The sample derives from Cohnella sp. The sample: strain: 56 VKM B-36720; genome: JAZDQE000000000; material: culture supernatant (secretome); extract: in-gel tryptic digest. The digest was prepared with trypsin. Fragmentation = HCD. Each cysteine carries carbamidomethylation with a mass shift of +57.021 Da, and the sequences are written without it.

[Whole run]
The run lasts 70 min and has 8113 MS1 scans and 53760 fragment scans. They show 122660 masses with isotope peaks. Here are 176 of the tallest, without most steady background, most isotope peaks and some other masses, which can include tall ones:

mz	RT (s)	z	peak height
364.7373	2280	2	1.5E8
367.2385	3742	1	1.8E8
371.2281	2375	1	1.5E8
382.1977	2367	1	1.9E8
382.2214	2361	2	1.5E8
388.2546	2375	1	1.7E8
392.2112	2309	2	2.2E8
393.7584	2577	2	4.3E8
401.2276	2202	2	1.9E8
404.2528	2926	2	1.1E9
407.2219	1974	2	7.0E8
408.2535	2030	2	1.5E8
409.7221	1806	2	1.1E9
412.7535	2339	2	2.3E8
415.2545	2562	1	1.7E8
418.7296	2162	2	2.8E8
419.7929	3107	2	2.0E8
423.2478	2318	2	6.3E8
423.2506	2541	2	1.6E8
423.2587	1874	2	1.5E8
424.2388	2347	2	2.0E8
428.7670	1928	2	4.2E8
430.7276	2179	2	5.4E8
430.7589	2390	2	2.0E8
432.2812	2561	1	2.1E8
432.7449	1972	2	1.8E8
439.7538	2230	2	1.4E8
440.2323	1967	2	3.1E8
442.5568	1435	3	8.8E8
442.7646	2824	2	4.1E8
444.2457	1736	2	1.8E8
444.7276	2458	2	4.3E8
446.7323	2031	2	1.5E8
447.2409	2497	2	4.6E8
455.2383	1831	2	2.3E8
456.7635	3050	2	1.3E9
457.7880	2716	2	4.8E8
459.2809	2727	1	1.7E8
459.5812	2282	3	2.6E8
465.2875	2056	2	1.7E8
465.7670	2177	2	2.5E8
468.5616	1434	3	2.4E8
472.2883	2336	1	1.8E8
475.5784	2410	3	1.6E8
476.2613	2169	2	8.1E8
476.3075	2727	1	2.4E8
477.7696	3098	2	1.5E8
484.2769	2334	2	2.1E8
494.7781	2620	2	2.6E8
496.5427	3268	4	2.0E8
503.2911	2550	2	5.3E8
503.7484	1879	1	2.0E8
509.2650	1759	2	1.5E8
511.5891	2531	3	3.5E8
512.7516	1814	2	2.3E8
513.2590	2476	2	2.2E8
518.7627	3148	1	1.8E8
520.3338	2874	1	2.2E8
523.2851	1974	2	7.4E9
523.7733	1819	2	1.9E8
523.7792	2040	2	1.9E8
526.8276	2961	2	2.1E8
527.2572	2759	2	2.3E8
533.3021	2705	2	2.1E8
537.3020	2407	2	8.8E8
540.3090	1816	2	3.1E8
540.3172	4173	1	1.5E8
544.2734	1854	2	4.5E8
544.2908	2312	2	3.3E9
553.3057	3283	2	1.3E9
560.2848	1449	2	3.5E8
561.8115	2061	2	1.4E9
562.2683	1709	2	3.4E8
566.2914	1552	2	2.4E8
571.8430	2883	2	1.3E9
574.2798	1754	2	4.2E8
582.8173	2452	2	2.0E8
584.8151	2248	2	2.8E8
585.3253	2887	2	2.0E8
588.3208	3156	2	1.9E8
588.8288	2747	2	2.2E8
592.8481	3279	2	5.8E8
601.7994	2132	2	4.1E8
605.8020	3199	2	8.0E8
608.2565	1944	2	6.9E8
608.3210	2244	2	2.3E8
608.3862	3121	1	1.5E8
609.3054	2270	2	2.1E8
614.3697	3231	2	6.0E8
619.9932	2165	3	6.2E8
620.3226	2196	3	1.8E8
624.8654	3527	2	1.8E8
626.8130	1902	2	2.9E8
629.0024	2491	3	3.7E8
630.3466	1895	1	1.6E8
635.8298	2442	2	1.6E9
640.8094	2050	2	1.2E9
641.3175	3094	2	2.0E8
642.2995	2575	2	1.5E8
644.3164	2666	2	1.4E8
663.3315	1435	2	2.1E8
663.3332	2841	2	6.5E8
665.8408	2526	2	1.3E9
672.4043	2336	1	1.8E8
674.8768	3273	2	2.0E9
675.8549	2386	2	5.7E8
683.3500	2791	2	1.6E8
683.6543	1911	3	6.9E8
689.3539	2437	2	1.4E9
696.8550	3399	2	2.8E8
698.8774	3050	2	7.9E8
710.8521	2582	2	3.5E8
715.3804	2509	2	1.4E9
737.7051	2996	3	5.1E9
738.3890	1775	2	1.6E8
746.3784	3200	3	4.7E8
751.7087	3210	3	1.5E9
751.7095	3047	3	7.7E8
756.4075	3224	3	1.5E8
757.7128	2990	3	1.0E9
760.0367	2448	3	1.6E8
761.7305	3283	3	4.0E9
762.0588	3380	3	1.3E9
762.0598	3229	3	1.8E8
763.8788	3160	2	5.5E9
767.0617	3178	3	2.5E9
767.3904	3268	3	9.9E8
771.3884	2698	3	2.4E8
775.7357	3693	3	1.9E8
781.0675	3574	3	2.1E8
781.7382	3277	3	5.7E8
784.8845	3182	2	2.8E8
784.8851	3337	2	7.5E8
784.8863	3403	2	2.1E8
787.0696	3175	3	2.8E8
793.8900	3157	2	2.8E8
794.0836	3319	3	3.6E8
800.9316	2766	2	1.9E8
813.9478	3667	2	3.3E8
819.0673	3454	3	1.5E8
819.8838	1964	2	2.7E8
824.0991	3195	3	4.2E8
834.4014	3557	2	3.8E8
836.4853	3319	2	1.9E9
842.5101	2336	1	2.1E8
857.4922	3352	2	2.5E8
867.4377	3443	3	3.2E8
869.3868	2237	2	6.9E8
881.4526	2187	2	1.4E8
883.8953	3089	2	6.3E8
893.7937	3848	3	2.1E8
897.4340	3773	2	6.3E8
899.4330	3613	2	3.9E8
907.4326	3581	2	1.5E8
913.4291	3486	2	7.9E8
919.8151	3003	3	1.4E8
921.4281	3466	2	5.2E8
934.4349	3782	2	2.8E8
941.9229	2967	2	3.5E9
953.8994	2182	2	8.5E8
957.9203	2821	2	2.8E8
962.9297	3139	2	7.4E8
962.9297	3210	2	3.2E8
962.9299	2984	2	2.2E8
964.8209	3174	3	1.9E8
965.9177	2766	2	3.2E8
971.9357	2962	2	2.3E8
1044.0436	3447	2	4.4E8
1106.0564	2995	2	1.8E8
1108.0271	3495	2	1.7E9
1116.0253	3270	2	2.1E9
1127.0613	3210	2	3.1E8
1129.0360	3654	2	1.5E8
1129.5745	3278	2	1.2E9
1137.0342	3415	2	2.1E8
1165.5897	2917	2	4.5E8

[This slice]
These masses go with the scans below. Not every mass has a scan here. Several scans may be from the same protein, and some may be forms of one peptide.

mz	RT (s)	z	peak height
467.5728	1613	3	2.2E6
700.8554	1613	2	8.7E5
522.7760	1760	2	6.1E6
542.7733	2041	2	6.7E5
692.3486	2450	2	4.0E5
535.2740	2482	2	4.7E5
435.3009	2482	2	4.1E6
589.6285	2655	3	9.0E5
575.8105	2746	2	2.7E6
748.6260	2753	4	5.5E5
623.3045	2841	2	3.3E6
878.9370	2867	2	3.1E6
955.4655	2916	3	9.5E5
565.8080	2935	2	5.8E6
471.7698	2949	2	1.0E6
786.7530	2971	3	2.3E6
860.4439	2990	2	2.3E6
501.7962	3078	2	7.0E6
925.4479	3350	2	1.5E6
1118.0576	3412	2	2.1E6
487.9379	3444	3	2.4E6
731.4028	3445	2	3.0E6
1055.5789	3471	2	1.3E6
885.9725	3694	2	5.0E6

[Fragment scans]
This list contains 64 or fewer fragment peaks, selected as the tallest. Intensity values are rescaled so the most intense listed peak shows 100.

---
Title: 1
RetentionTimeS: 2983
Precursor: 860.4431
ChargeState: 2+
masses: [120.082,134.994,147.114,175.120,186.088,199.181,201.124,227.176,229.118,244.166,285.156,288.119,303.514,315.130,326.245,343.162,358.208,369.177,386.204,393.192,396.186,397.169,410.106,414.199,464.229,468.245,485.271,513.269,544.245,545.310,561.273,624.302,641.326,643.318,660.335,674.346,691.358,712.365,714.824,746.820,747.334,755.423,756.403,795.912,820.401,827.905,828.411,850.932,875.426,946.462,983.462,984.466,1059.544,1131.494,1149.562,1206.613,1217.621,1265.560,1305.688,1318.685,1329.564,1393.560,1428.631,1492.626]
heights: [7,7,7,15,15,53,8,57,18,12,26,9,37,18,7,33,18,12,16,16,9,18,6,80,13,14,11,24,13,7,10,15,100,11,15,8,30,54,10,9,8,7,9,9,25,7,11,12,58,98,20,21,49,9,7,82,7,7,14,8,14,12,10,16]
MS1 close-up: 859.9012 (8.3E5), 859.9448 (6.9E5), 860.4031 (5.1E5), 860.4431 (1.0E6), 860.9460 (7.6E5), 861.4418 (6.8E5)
Proposed peptide: VENAVFIAYAPANDPK as its M+1 isotope (confidence 0.95)
From: Penicillin-binding transpeptidase domain-containing protein (KB449_04710, A0ABT6TBN7, Cohnella hashimotonis)
Peak annotations: immonium F (120.082), y(1) (147.114), internal NA (186.088), a(2) (201.124), b(2) (229.118), y(2) (244.166), internal NAV (285.156), internal ENA (315.130), b(3) (343.162), a(4) (386.204), b(4)-18 (396.186), b(4)-17 (397.169), b(4) (414.199), a(5) (485.271), b(5) (513.269), y(6)-17 (624.302), y(6) (641.326), b(6)-17 (643.318), b(6) (660.335), y(7) (712.365), b(7)-17 (756.403), p-18^2+ (850.932), y(8) (875.426), y(9) (946.462), y(10) (1059.544), y(11) (1206.613), y(12) (1305.688)

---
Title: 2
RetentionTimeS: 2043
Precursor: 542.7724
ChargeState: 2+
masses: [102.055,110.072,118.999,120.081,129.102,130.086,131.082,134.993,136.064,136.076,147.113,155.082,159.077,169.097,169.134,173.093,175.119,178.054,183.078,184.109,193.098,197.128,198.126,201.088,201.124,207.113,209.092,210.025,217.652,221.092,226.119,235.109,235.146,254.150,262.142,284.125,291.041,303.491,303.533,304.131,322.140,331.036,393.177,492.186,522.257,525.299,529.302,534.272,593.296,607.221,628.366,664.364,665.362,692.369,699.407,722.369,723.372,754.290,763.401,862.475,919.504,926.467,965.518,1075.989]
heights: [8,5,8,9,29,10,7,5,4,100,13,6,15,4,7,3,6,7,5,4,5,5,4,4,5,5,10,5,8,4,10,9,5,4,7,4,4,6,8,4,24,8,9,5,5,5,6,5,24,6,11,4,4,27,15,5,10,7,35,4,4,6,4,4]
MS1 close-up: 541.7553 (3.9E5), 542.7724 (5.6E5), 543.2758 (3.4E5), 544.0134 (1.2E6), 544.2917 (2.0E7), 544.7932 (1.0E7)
Proposed peptide: TGYAVAM[+15.9949]EVK (confidence 0.99)
From: Penicillin-binding transpeptidase domain-containing protein (KB449_04710, A0ABT6TBN7, Cohnella hashimotonis)
Peak annotations: immonium E (102.055), y(1)-18 (129.102), y(1)-17 (130.086), a(2) (131.082), immonium Y (136.076), y(1) (147.113), b(2) (159.077), internal GY-28 (193.098), internal YA-28 (207.113), internal GY (221.092), internal YA (235.109), b(3)-18 (304.131), b(3) (322.140), b(4) (393.177), y(4) (522.257), y(5)-64 (529.302), y(5) (593.296), y(6)-64 (628.366), y(6) (692.369), y(7)-64 (699.407), y(7) (763.401), y(8) (926.467)

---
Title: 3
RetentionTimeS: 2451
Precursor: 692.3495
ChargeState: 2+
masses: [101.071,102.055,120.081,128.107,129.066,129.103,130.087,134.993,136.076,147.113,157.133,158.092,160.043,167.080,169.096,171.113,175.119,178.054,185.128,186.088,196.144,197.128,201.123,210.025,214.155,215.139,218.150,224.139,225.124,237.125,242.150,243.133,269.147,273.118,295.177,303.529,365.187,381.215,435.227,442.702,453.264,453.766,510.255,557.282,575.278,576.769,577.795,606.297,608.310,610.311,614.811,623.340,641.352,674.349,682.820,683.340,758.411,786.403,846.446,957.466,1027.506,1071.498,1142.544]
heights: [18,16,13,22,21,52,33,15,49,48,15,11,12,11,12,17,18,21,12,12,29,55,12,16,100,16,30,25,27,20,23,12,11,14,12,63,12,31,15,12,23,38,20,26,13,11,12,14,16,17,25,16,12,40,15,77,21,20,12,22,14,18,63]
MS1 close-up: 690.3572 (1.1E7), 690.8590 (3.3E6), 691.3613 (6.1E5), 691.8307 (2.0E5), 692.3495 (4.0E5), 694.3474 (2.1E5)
Proposed peptide: QIANGNYIEYAK (confidence 0.99)
From: SLH domain-containing protein (KB449_13815, A0ABT6TGT6, Cohnella hashimotonis)
Peak annotations: a(1) (101.071), immonium E (102.055), y(1)-18 (129.103), y(1)-17 (130.087), immonium Y (136.076), y(1) (147.113), internal IA-28 (157.133), internal AN-28 (158.092), internal IA (185.128), internal AN (186.088), y(2)-17 (201.123), a(2) (214.155), internal IE-28 (215.139), y(2) (218.150), b(2)-18 (224.139), b(2)-17 (225.124), b(2) (242.150), internal IE (243.133), b(3)-18 (295.177), y(3) (381.215), y(4) (510.255), y(5) (623.340), p-18^2+ (683.340), y(6) (786.403), y(8) (957.466), y(10) (1142.544)

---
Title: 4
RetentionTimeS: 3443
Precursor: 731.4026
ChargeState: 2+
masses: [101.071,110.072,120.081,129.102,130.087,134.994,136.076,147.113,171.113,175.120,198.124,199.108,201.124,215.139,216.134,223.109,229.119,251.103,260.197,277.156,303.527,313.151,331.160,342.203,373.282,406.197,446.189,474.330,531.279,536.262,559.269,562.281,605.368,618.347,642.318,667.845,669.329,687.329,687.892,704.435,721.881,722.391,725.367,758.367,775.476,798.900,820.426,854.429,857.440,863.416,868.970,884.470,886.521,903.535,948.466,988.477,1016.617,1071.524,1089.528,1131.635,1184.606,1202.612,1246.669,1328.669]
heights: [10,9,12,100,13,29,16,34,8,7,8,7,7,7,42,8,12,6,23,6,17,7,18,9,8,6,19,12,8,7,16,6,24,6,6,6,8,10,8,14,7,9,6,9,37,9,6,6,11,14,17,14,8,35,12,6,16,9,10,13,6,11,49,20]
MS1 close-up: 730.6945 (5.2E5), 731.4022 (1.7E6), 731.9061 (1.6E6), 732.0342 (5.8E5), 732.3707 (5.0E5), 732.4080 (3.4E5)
Proposed peptide: SKDDLQAIMSLLK (confidence 0.99)
From: Nucleotide-binding protein KB449_14280 (KB449_14280, A0ABT6TH32, Cohnella hashimotonis)
Peak annotations: immonium Q (101.071), y(1)-18 (129.102), y(1)-17 (130.087), y(1) (147.113), b(2)-18 (198.124), b(2)-17 (199.108), internal SL (201.124), b(2) (216.134), internal DL (229.119), y(2) (260.197), b(3)-18 (313.151), b(3) (331.160), y(3) (373.282), b(4) (446.189), a(5) (531.279), b(10)-18^2+ (536.262), b(5) (559.269), b(6)-18 (669.329), b(6) (687.329), y(12)^2+ (687.892), y(6) (704.435), p-18^2+ (722.391), b(7) (758.367), y(7) (775.476), b(8)-17 (854.429), y(8) (903.535), y(9) (1016.617), b(10)-18 (1071.524), b(10) (1089.528), y(10) (1131.635), b(11)-18 (1184.606), b(11) (1202.612), y(11) (1246.669)

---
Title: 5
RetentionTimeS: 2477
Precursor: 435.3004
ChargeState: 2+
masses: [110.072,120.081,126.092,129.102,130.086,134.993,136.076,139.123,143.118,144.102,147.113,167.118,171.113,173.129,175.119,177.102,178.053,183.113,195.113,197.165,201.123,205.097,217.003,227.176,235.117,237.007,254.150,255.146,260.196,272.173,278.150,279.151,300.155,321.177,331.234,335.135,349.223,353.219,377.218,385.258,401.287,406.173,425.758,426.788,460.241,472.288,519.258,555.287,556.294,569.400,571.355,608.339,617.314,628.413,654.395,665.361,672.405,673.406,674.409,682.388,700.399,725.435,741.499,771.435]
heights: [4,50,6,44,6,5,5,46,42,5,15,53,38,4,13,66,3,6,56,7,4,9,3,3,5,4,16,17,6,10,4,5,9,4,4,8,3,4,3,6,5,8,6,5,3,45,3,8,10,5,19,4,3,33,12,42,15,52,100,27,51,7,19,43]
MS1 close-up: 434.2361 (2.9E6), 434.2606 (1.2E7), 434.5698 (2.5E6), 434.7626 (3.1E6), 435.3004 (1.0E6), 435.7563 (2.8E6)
Proposed peptide: KINILIR (confidence 0.90)
From: Nucleotide-binding protein KB449_14280 (KB449_14280, A0ABT6TH32, Cohnella hashimotonis)
Peak annotations: y(1) (175.119), y(3) (401.287), p-17^2+ (426.788), y(5) (628.413), y(6) (741.499)

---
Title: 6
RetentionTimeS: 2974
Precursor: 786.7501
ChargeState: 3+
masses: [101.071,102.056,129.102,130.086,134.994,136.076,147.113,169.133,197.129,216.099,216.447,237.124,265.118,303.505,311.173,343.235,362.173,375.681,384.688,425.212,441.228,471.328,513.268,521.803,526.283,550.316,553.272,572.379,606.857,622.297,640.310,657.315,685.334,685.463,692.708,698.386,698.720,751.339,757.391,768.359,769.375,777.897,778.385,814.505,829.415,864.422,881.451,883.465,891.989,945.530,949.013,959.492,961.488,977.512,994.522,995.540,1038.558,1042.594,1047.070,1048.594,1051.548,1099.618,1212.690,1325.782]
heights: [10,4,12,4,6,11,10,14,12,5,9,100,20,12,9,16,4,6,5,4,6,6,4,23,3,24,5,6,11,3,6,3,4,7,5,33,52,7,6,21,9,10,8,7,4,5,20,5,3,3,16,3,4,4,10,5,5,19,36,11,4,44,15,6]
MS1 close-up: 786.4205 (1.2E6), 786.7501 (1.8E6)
Proposed peptide: TYPVNNQSQIIGPMELTKPVK as its M+1 isotope (confidence 0.85)
From: Penicillin-binding transpeptidase domain-containing protein (KB449_04710, A0ABT6TBN7, Cohnella hashimotonis)
Peak annotations: immonium Q (101.071), immonium E (102.056), y(1)-18 (129.102), y(1)-17 (130.086), immonium Y (136.076), y(1) (147.113), internal PV-28 (169.133), internal PV (197.129), internal QS (216.099), a(2) (237.124), b(2) (265.118), internal PVN (311.173), y(3) (343.235), b(3) (362.173), internal PVNN (425.212), y(4) (471.328), y(9)^2+ (521.803), y(10)^2+ (550.316), internal PVNNQ (553.272), y(5) (572.379), y(11)^2+ (606.857), y(6) (685.463), y(19)^3+ (698.386), y(19)^3+ iso1 (698.720), y(7) (814.505), y(16)-17^2+ (883.465), y(16)^2+ (891.989), y(8) (945.530), y(17)^2+ (949.013), y(19)-17^2+ (1038.558), y(9) (1042.594), y(19)^2+ (1047.070), y(10) (1099.618), y(11) (1212.690), y(12) (1325.782)

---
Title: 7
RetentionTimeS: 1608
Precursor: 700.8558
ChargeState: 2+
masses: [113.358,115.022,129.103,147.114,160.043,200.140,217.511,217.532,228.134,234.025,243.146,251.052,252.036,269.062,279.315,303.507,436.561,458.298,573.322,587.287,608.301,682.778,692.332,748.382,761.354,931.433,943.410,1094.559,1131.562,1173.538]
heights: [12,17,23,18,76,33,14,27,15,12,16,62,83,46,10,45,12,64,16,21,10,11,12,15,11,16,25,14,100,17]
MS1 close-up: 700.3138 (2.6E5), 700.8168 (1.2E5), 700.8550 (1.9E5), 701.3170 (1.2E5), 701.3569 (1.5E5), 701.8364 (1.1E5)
Proposed peptide: NINKDQDDPTLK (confidence 0.90)
From: Penicillin-binding transpeptidase domain-containing protein (KB449_04710, A0ABT6TBN7, Cohnella hashimotonis)
Peak annotations: y(1)-18 (129.103), y(1) (147.114), a(2) (200.140), b(2) (228.134), y(4) (458.298), y(5) (573.322), y(10)^2+ (587.287), p-17^2+ (692.332), y(8) (931.433), b(8) (943.410)

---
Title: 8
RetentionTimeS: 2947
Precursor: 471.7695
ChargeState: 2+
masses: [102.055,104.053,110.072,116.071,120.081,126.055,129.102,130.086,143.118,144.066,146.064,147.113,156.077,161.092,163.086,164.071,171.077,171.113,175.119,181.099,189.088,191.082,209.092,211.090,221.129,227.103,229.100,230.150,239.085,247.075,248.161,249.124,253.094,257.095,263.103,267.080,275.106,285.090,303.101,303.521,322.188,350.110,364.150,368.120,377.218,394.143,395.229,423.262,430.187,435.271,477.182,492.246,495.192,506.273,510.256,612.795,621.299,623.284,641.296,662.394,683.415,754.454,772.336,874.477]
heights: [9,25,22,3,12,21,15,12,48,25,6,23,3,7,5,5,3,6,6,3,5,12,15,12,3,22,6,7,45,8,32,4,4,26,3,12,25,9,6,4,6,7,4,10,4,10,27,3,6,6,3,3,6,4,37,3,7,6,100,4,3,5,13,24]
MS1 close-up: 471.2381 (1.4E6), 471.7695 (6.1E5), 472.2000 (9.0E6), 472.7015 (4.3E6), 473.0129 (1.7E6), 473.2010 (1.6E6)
Proposed peptide: TSAFIYLK (confidence 0.90)
From: SLH domain-containing protein (KB449_13815, A0ABT6TGT6, Cohnella hashimotonis)
Peak annotations: immonium F (120.081), y(1)-18 (129.102), y(1)-17 (130.086), y(1) (147.113), a(2) (161.092), b(2)-18 (171.077), b(2) (189.088), y(3) (423.262), y(5) (683.415), y(6) (754.454)

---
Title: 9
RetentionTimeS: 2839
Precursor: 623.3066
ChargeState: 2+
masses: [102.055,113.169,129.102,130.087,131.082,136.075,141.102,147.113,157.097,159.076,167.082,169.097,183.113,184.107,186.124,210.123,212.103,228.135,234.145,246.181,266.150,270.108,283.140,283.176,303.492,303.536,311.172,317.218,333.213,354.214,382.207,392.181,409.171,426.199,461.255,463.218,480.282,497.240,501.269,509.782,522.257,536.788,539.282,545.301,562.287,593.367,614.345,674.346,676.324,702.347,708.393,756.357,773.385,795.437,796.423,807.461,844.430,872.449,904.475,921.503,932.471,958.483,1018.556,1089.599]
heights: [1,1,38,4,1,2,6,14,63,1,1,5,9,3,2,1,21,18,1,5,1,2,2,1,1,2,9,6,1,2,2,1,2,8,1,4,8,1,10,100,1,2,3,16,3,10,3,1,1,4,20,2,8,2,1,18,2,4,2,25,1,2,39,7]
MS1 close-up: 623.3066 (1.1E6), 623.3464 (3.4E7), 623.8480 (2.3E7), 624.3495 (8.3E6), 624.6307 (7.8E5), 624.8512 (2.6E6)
Proposed peptide: ASEYSFDIVSK (confidence 0.90)
From: Nucleotide-binding protein KB449_14280 (KB449_14280, A0ABT6TH32, Cohnella hashimotonis)
Peak annotations: immonium E (102.055), y(1)-18 (129.102), y(1)-17 (130.087), a(2) (131.082), immonium Y (136.075), y(1) (147.113), b(2) (159.076), y(2) (234.145), b(3)-18 (270.108), y(3) (333.213), y(6) (708.393), y(8) (958.483)

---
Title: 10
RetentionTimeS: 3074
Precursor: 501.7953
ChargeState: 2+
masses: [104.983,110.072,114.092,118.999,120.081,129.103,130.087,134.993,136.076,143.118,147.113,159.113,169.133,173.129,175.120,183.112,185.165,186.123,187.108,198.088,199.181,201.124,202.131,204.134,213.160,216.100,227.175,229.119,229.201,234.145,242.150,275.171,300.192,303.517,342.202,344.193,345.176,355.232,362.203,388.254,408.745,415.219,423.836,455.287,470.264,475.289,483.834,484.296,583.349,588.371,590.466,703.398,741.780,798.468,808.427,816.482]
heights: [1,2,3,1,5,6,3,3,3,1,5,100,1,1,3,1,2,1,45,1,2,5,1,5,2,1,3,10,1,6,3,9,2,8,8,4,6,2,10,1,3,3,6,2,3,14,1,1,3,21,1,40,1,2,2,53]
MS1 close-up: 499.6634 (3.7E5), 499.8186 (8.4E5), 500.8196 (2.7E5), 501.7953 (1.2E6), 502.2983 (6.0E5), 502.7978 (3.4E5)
Proposed peptide: SVIDILQSK (confidence 0.99)
From: Nucleotide-binding protein KB449_14280 (KB449_14280, A0ABT6TH32, Cohnella hashimotonis)
Peak annotations: y(1)-18 (129.103), y(1)-17 (130.087), y(1) (147.113), a(2) (159.113), internal VI-28 (185.165), b(2) (187.108), internal IL-28 (199.181), internal ID-28 (201.124), internal VI (213.160), internal IL (227.175), internal ID (229.119), y(2) (234.145), internal LQ (242.150), b(3) (300.192), internal IDI (342.202), y(3)-18 (344.193), y(3)-17 (345.176), internal ILQ (355.232), y(3) (362.203), y(7)^2+ (408.745), b(4) (415.219), internal IDIL (455.287), internal DILQ (470.264), y(4) (475.289), y(5) (588.371), y(6) (703.398), y(7)-18 (798.468), y(7) (816.482)

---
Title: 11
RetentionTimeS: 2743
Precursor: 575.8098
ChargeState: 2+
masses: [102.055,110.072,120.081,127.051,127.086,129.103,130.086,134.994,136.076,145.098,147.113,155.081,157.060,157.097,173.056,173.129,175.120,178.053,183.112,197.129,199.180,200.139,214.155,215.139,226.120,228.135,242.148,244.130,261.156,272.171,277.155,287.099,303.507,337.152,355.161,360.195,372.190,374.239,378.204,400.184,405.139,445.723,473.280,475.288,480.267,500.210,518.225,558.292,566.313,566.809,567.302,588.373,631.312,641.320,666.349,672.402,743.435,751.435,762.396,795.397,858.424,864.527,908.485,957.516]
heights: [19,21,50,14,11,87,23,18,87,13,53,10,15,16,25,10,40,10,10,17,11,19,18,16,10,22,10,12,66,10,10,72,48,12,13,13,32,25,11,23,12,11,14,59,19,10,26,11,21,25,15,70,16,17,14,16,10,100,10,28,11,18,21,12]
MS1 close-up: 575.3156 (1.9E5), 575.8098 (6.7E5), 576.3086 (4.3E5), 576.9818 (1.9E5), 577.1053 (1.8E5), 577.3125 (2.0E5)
Proposed peptide: GDNLYLTINK (confidence 0.99)
From: Penicillin-binding transpeptidase domain-containing protein (KB449_04710, A0ABT6TBN7, Cohnella hashimotonis)
Peak annotations: y(1)-18 (129.103), y(1)-17 (130.086), immonium Y (136.076), y(1) (147.113), b(2) (173.056), internal LT-18 (197.129), internal NL-28 (200.139), internal LT (215.139), internal NL (228.135), y(2)-17 (244.130), y(2) (261.156), internal LY (277.155), b(3) (287.099), a(4) (372.190), y(3) (374.239), internal YLT (378.204), b(4) (400.184), y(4) (475.288), p-18^2+ (566.809), p-17^2+ (567.302), y(5) (588.373), y(6) (751.435), y(7) (864.527)

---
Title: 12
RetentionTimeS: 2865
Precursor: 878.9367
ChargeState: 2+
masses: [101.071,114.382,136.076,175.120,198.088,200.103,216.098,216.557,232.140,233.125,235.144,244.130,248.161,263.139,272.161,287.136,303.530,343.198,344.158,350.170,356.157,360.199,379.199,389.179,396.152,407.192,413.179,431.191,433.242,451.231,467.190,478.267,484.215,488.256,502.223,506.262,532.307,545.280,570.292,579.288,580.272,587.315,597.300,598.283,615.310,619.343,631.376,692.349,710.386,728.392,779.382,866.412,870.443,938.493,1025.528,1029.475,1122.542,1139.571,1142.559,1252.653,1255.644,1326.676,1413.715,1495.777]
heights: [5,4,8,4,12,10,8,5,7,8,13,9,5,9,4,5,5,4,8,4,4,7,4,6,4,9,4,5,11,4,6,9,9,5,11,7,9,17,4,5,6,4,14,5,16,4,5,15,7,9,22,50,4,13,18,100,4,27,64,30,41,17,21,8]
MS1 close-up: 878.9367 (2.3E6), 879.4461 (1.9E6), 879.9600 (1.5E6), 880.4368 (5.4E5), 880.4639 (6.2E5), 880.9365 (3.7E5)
Proposed peptide: GSAQSALIYSSFGQQGR (confidence 0.99)
From: Penicillin-binding transpeptidase domain-containing protein (KB449_04710, A0ABT6TBN7, Cohnella hashimotonis)
Peak annotations: immonium Q (101.071), immonium Y (136.076), y(1) (175.120), b(3)-18 (198.088), internal AQ (200.103), b(3) (216.098), y(2) (232.140), internal SAL (272.161), internal SAQ (287.136), b(4) (344.158), y(3) (360.199), b(5)-18 (413.179), b(5) (431.191), b(6)-18 (484.215), y(4) (488.256), b(6) (502.223), y(5) (545.280), a(7) (587.315), b(7)-18 (597.300), b(7)-17 (598.283), b(7) (615.310), y(6) (692.349), b(8)-18 (710.386), b(8) (728.392), y(7) (779.382), y(8) (866.412), y(9) (1029.475), y(10) (1142.559), y(11) (1255.644), y(12) (1326.676), y(13) (1413.715)

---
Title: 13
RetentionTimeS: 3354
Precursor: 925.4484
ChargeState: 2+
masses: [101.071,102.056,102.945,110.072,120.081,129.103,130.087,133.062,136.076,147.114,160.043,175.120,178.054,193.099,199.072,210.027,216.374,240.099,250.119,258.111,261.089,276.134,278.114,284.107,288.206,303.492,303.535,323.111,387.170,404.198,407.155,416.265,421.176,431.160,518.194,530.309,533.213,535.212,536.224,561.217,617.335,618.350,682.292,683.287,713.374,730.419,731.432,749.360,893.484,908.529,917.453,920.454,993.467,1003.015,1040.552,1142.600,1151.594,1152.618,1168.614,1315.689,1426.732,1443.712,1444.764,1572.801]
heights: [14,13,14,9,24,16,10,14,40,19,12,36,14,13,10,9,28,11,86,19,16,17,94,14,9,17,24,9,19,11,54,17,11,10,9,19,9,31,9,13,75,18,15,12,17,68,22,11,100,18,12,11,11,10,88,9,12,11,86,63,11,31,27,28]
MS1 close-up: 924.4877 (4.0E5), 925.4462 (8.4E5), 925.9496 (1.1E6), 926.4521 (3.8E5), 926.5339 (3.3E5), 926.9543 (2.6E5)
Proposed peptide: NYEQFQFYLSNGAIR (confidence 0.99)
From: Penicillin-binding transpeptidase domain-containing protein (KB449_04710, A0ABT6TBN7, Cohnella hashimotonis)
Peak annotations: immonium Q (101.071), immonium E (102.056), immonium F (120.081), immonium Y (136.076), y(1) (175.120), internal EQ-18 (240.099), a(2) (250.119), internal EQ (258.111), b(2)-17 (261.089), internal QF (276.134), b(2) (278.114), y(2) (288.206), b(3) (407.155), y(4) (416.265), internal YEQ (421.176), b(4)-17 (518.194), y(5) (530.309), b(4) (535.212), y(6) (617.335), b(5) (682.292), y(12)-18^2+ (713.374), y(7) (730.419), y(8) (893.484), y(9) (1040.552), y(10)-17 (1151.594), y(10) (1168.614), y(11) (1315.689), y(12)-17 (1426.732), y(12) (1443.712), y(13) (1572.801)

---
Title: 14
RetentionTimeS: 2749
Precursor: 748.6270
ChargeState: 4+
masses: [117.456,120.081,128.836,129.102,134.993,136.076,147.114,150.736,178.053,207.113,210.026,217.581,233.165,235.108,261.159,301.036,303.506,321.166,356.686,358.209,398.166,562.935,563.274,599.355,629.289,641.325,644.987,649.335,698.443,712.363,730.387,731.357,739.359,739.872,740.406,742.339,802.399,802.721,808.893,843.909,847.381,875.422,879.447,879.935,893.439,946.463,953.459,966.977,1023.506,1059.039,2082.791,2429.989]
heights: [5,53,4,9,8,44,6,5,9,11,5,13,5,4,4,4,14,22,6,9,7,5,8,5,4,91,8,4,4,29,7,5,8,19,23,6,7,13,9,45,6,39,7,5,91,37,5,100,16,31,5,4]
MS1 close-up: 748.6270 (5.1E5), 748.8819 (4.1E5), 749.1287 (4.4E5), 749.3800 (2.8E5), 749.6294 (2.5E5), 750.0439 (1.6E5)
Proposed peptide: KTGTSEQDVGGGRVENAVFIAYAPANDPK (confidence 0.90)
From: Penicillin-binding transpeptidase domain-containing protein (KB449_04710, A0ABT6TBN7, Cohnella hashimotonis)
Peak annotations: immonium F (120.081), y(1)-18 (129.102), immonium Y (136.076), y(1) (147.114), internal AY-28 (207.113), internal FI-28 (233.165), internal AY (235.108), internal FI (261.159), y(6)^2+ (321.166), y(7)^2+ (356.686), internal PAND (398.166), b(17)^3+ (562.935), b(17)^3+ iso1 (563.274), y(6) (641.325), b(19)^3+ (644.987), y(7) (712.363), b(17)^2+ (843.909), b(8) (847.381), y(8) (875.422), b(18)^2+ (893.439), b(9) (946.463), b(19)^2+ (966.977), b(20)^2+ (1023.506), b(21)^2+ (1059.039)

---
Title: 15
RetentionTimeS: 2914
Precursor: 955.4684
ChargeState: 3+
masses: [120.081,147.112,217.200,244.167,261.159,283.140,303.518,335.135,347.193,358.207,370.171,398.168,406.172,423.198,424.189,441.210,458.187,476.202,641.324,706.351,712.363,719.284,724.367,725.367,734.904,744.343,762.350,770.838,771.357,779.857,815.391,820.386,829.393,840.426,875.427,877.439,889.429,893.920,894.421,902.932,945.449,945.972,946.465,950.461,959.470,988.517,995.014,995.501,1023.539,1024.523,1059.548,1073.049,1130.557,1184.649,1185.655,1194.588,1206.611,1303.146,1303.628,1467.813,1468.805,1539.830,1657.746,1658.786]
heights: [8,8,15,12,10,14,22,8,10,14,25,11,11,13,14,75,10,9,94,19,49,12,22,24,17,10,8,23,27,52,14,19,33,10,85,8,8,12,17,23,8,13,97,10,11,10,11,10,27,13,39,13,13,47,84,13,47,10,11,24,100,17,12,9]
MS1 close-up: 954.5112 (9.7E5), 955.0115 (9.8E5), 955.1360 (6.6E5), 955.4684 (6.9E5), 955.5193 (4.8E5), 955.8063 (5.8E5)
Proposed peptide: TGTSEQDVGGGRVENAVFIAYAPANDPK as its M+1 isotope (confidence 0.98)
From: Penicillin-binding transpeptidase domain-containing protein (KB449_04710, A0ABT6TBN7, Cohnella hashimotonis)
Peak annotations: immonium F (120.081), y(1) (147.112), y(2) (244.167), internal FI (261.159), internal PAN (283.140), internal PAND (398.168), b(5)-18 (458.187), b(5) (476.202), y(6) (641.324), y(7) (712.363), b(7) (719.284), b(15)^2+ (744.343), b(16)-18^2+ (770.838), b(16)-17^2+ (771.357), b(16)^2+ (779.857), b(17)-18^2+ (820.386), b(17)^2+ (829.393), y(8) (875.427), b(18)-18^2+ (893.920), b(18)-17^2+ (894.421), b(18)^2+ (902.932), y(9) (946.465), b(19)-18^2+ (950.461), b(19)^2+ (959.470), y(19)^2+ (995.014), y(20)^2+ (1023.539), y(10) (1059.548), y(21)^2+ (1073.049), y(22)^2+ (1130.557), y(23)^2+ (1194.588), y(11) (1206.611), b(17) (1657.746)

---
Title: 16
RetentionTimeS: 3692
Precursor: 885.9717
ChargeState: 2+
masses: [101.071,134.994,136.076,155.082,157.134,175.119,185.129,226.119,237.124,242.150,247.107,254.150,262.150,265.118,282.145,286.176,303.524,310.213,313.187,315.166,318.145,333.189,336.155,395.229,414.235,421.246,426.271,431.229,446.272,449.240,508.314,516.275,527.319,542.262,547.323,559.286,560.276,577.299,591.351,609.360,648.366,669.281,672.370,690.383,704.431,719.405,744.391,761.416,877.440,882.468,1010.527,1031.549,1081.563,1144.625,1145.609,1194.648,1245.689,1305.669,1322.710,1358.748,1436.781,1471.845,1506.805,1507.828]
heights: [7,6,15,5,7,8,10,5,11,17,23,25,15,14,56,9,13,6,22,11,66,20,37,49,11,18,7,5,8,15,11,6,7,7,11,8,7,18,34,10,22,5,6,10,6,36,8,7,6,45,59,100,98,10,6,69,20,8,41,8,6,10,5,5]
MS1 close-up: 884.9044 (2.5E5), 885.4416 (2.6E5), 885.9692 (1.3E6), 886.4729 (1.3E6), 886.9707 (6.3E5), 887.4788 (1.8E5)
Proposed peptide: YTALQLAQYATTLASR (confidence 0.99)
From: Penicillin-binding transpeptidase domain-containing protein (KB449_04710, A0ABT6TBN7, Cohnella hashimotonis)
Peak annotations: immonium Q (101.071), immonium Y (136.076), internal AL-28 (157.134), y(1) (175.119), internal AL (185.129), a(2) (237.124), internal LQ (242.150), b(2)-18 (247.107), y(2) (262.150), b(2) (265.118), internal TAL (286.176), internal ALQ (313.187), b(3)-18 (318.145), y(3) (333.189), b(3) (336.155), internal TALQ (414.235), a(4) (421.246), internal ALQL (426.271), b(4)-18 (431.229), y(4) (446.272), b(4) (449.240), y(5) (547.323), b(5)-18 (559.286), b(5)-17 (560.276), b(5) (577.299), y(6) (648.366), b(6)-18 (672.370), b(6) (690.383), y(7) (719.405), b(7)-17 (744.391), b(7) (761.416), y(8) (882.468), y(9) (1010.527), y(10) (1081.563), y(11) (1194.648), y(12)-17 (1305.669), y(12) (1322.710)

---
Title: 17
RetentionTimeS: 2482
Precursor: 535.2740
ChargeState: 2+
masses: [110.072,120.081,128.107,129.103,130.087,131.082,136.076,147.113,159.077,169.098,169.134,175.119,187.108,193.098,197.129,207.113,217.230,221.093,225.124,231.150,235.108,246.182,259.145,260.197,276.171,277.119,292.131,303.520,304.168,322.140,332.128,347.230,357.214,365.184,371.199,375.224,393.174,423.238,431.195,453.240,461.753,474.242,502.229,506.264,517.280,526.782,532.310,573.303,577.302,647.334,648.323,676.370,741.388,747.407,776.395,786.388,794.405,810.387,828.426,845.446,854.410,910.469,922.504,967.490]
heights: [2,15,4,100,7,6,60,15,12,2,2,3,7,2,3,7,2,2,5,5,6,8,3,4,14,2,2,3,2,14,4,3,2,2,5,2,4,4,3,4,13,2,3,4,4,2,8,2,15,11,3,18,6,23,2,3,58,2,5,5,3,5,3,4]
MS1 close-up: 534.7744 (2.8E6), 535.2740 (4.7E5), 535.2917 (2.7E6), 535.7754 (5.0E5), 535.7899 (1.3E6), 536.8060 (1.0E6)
Proposed peptide: TGYAVAMEVK as its M+1 isotope (confidence 0.99)
From: Penicillin-binding transpeptidase domain-containing protein (KB449_04710, A0ABT6TBN7, Cohnella hashimotonis)
Peak annotations: y(1)-18 (129.103), y(1)-17 (130.087), a(2) (131.082), immonium Y (136.076), y(1) (147.113), b(2) (159.077), y(2) (246.182), internal GYA (292.131), b(3) (322.140), internal AME (332.128), y(3)-18 (357.214), a(4) (365.184), y(3) (375.224), b(4) (393.174), internal VAME (431.195), y(4) (506.264), y(5) (577.302), y(6) (676.370), y(7) (747.407), y(8) (910.469), y(9) (967.490)

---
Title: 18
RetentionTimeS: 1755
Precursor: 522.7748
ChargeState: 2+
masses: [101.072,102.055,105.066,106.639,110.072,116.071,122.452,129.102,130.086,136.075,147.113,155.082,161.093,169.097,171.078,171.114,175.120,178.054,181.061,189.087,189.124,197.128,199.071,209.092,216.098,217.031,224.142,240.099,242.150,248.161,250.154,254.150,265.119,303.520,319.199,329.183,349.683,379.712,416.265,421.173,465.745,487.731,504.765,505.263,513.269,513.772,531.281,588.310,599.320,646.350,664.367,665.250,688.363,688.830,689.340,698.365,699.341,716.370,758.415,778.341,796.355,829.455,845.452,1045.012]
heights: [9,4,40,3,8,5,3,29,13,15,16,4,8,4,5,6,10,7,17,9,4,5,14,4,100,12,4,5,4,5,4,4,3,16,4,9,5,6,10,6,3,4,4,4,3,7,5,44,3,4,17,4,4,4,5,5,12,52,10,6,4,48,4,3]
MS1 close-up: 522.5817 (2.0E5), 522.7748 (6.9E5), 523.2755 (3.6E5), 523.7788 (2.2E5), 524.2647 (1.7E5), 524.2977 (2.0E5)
Proposed peptide: SQIQGDQLR (confidence 0.99)
From: Nucleotide-binding protein KB449_14280 (KB449_14280, A0ABT6TH32, Cohnella hashimotonis)
Peak annotations: immonium Q (101.072), y(1) (175.120), b(2)-17 (199.071), b(2) (216.098), internal QI (242.150), b(3) (329.183), y(6)-18^2+ (349.683), y(3) (416.265), p-18^2+ (513.772), y(5) (588.310), y(6)-18 (698.365), y(6)-17 (699.341), y(6) (716.370), y(7) (829.455)

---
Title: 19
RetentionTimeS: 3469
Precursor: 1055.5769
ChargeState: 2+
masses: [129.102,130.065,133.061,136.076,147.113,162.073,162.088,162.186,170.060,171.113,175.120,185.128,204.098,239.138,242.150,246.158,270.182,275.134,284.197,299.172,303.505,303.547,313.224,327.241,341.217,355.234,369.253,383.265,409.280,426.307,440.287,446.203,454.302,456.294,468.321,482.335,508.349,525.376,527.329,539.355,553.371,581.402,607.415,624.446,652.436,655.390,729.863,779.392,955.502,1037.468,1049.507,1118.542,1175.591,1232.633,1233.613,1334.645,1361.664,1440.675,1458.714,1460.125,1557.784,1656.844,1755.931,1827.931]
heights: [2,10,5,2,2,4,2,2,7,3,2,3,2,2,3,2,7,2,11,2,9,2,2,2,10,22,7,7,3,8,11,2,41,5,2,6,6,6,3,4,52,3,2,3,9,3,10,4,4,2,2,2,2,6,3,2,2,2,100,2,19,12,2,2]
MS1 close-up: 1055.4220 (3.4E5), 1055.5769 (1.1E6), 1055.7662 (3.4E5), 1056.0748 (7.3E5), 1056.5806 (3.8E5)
Proposed peptide: LAVAVVVPEGGYGGWGAAPIAR (confidence 0.99)
From: Penicillin-binding transpeptidase domain-containing protein (KB449_04710, A0ABT6TBN7, Cohnella hashimotonis)
Peak annotations: immonium Y (136.076), internal AV (171.113), y(1) (175.120), b(2) (185.128), internal AVA (242.150), y(2) (246.158), internal VAV (270.182), b(3) (284.197), a(4) (327.241), internal AVAV (341.217), b(4) (355.234), internal VAVV (369.253), a(5) (426.307), b(5) (454.302), y(4) (456.294), a(6) (525.376), y(5) (527.329), b(6) (553.371), a(7) (624.446), b(7) (652.436), y(7) (655.390), y(15)^2+ (729.863), y(16)^2+ (779.392), y(10) (955.502), y(12) (1175.591), y(13) (1232.633), y(14) (1361.664), y(15) (1458.714), y(16) (1557.784), y(17) (1656.844), y(18) (1755.931)

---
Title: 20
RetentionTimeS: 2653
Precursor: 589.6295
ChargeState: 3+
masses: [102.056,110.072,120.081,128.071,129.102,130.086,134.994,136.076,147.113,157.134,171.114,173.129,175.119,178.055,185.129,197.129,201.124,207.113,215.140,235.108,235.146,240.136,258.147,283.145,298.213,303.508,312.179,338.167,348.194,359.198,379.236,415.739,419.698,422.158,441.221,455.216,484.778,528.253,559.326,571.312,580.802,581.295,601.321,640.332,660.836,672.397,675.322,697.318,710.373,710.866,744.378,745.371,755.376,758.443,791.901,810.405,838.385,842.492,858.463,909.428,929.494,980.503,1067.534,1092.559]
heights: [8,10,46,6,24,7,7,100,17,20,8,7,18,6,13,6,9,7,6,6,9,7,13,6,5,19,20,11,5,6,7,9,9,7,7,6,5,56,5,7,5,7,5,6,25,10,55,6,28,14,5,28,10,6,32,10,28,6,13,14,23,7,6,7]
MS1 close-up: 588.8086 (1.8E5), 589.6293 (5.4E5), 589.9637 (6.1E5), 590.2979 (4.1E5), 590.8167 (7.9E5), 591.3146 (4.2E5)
Proposed peptide: SGLTKEEIAYFSEHR (confidence 0.99)
From: Penicillin-binding transpeptidase domain-containing protein (KB449_04710, A0ABT6TBN7, Cohnella hashimotonis)
Peak annotations: immonium E (102.056), immonium H (110.072), immonium F (120.081), immonium Y (136.076), internal IA-28 (157.134), internal GL (171.114), y(1) (175.119), internal IA (185.129), internal LT-18 (197.129), internal AY-28 (207.113), internal LT (215.140), internal AY (235.108), b(5)-18^2+ (235.146), b(3)-18 (240.136), b(3) (258.147), y(2) (312.179), y(5)^2+ (338.167), internal IAY (348.194), b(4) (359.198), y(6)^2+ (419.698), y(3) (441.221), y(7)^2+ (455.216), y(4) (528.253), y(5) (675.322), b(7) (745.371), y(12)^2+ (755.376), y(6) (838.385), b(8) (858.463), y(7) (909.428), b(9) (929.494), b(10) (1092.559)

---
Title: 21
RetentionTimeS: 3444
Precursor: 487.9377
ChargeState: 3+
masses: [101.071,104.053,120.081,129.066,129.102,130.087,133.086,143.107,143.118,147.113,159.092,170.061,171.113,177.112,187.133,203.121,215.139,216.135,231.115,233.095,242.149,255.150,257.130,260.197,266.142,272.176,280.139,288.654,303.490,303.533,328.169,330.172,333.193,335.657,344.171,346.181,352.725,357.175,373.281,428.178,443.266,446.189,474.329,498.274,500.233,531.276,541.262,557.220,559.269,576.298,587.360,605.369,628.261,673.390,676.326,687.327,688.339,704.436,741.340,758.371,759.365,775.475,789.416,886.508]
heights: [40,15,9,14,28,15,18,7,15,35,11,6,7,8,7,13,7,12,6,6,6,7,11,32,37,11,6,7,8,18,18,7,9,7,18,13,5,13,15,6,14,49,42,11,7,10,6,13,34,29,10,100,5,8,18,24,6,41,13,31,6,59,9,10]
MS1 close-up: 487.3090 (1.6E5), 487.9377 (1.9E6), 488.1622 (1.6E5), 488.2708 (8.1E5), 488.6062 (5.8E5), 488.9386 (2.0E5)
Same neutral mass as scan 4, at another charge and at about the same time. Recurring here: that scan's b(5), b(6), b(7), y(1), y(2), y(3), y(6) and y(7).
Proposed peptide: SKDDLQAIMSLLK (confidence 0.99)
From: Nucleotide-binding protein KB449_14280 (KB449_14280, A0ABT6TH32, Cohnella hashimotonis)
Peak annotations: immonium Q (101.071), immonium M (104.053), y(1)-18 (129.102), y(1)-17 (130.087), y(1) (147.113), b(2) (216.135), internal LQ (242.149), y(2) (260.197), b(5)^2+ (280.139), b(6)-17^2+ (335.657), b(6)^2+ (344.171), y(6)^2+ (352.725), internal DLQ (357.175), y(3) (373.281), b(4)-18 (428.178), y(8)-18^2+ (443.266), b(4) (446.189), a(5) (531.276), b(5)-18 (541.262), b(5) (559.269), b(6) (687.327), y(6) (704.436), b(7)-17 (741.340), b(7) (758.371), y(7) (775.475), y(8)-17 (886.508)

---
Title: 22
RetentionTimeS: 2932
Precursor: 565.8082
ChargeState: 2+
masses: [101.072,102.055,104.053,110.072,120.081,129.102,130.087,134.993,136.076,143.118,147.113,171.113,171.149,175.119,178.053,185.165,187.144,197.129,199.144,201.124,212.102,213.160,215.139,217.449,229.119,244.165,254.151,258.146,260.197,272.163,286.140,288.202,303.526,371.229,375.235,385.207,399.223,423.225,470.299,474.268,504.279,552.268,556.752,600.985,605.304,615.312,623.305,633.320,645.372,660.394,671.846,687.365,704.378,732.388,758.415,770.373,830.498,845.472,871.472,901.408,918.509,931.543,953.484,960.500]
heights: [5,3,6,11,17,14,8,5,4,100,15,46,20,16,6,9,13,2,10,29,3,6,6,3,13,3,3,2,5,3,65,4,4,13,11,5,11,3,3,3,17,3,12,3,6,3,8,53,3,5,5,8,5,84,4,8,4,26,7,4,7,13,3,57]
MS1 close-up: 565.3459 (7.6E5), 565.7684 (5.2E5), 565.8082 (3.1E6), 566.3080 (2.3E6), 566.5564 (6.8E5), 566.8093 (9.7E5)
Proposed peptide: GIDIVEESIR (confidence 0.99)
From: Penicillin-binding transpeptidase domain-containing protein (KB449_04710, A0ABT6TBN7, Cohnella hashimotonis)
Peak annotations: immonium E (102.055), a(2) (143.118), b(2) (171.113), y(1) (175.119), internal SI (201.124), internal ID (229.119), a(3) (258.146), b(3) (286.140), y(2) (288.202), a(4) (371.229), y(3) (375.235), b(4) (399.223), y(4) (504.279), y(5)-18 (615.312), y(5) (633.320), y(6) (732.388), y(7) (845.472), y(8) (960.500)
Apparently also in the isolation window: IVTLVMTPTR [z=2] - b(2) (213.160), y(4) (474.268), y(5) (605.304), y(6) (704.378), y(8) (918.509)

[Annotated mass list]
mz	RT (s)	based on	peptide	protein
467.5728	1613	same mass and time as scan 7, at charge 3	NINKDQDDPTLK	Penicillin-binding transpeptidase domain-containing protein (A0ABT6TBN7)
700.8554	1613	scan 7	NINKDQDDPTLK	Penicillin-binding transpeptidase domain-containing protein (A0ABT6TBN7)
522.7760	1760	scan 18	SQIQGDQLR	Nucleotide-binding protein KB449_14280 (A0ABT6TH32)
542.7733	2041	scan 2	TGYAVAM[+15.9949]EVK	Penicillin-binding transpeptidase domain-containing protein (A0ABT6TBN7)
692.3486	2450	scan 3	QIANGNYIEYAK	SLH domain-containing protein (A0ABT6TGT6)
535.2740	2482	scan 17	TGYAVAMEVK as its M+1 isotope	Penicillin-binding transpeptidase domain-containing protein (A0ABT6TBN7)
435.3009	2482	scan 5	KINILIR	Nucleotide-binding protein KB449_14280 (A0ABT6TH32)
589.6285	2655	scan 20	SGLTKEEIAYFSEHR	Penicillin-binding transpeptidase domain-containing protein (A0ABT6TBN7)
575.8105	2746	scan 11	GDNLYLTINK	Penicillin-binding transpeptidase domain-containing protein (A0ABT6TBN7)
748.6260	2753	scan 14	KTGTSEQDVGGGRVENAVFIAYAPANDPK	Penicillin-binding transpeptidase domain-containing protein (A0ABT6TBN7)
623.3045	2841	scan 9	ASEYSFDIVSK	Nucleotide-binding protein KB449_14280 (A0ABT6TH32)
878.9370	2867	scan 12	GSAQSALIYSSFGQQGR	Penicillin-binding transpeptidase domain-containing protein (A0ABT6TBN7)
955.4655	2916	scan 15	TGTSEQDVGGGRVENAVFIAYAPANDPK as its M+1 isotope	Penicillin-binding transpeptidase domain-containing protein (A0ABT6TBN7)
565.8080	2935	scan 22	GIDIVEESIR	Penicillin-binding transpeptidase domain-containing protein (A0ABT6TBN7)
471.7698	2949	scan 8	TSAFIYLK	SLH domain-containing protein (A0ABT6TGT6)
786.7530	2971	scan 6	TYPVNNQSQIIGPMELTKPVK as its M+1 isotope	Penicillin-binding transpeptidase domain-containing protein (A0ABT6TBN7)
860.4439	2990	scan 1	VENAVFIAYAPANDPK as its M+1 isotope	Penicillin-binding transpeptidase domain-containing protein (A0ABT6TBN7)
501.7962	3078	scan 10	SVIDILQSK	Nucleotide-binding protein KB449_14280 (A0ABT6TH32)
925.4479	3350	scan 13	NYEQFQFYLSNGAIR	Penicillin-binding transpeptidase domain-containing protein (A0ABT6TBN7)
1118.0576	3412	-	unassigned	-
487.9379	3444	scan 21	SKDDLQAIMSLLK	Nucleotide-binding protein KB449_14280 (A0ABT6TH32)
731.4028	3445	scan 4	SKDDLQAIMSLLK	Nucleotide-binding protein KB449_14280 (A0ABT6TH32)
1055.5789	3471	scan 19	LAVAVVVPEGGYGGWGAAPIAR	Penicillin-binding transpeptidase domain-containing protein (A0ABT6TBN7)
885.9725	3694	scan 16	YTALQLAQYATTLASR	Penicillin-binding transpeptidase domain-containing protein (A0ABT6TBN7)

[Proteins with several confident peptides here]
- Scans 1, 2, 6, 7, 11, 12, 13, 14, 15, 16, 17, 19, 20 and 22: 13 peptides of Penicillin-binding transpeptidase domain-containing protein (KB449_04710, A0ABT6TBN7, Cohnella hashimotonis). These scans cover residues 152-166, 171-180, 209-220, 248-278, 310-319, 345-359, 501-533 and 596-646 of its 674 residues.
- Scans 3 and 8: 2 peptides of SLH domain-containing protein (KB449_13815, A0ABT6TGT6, Cohnella hashimotonis). These scans cover residues 307-314 and 329-340 of its 454 residues.
- Scans 4, 5, 9, 10, 18 and 21: 5 peptides of Nucleotide-binding protein KB449_14280 (KB449_14280, A0ABT6TH32, Cohnella hashimotonis). These scans cover residues 2-12, 61-69, 110-116, 124-132 and 137-149 of its 163 residues.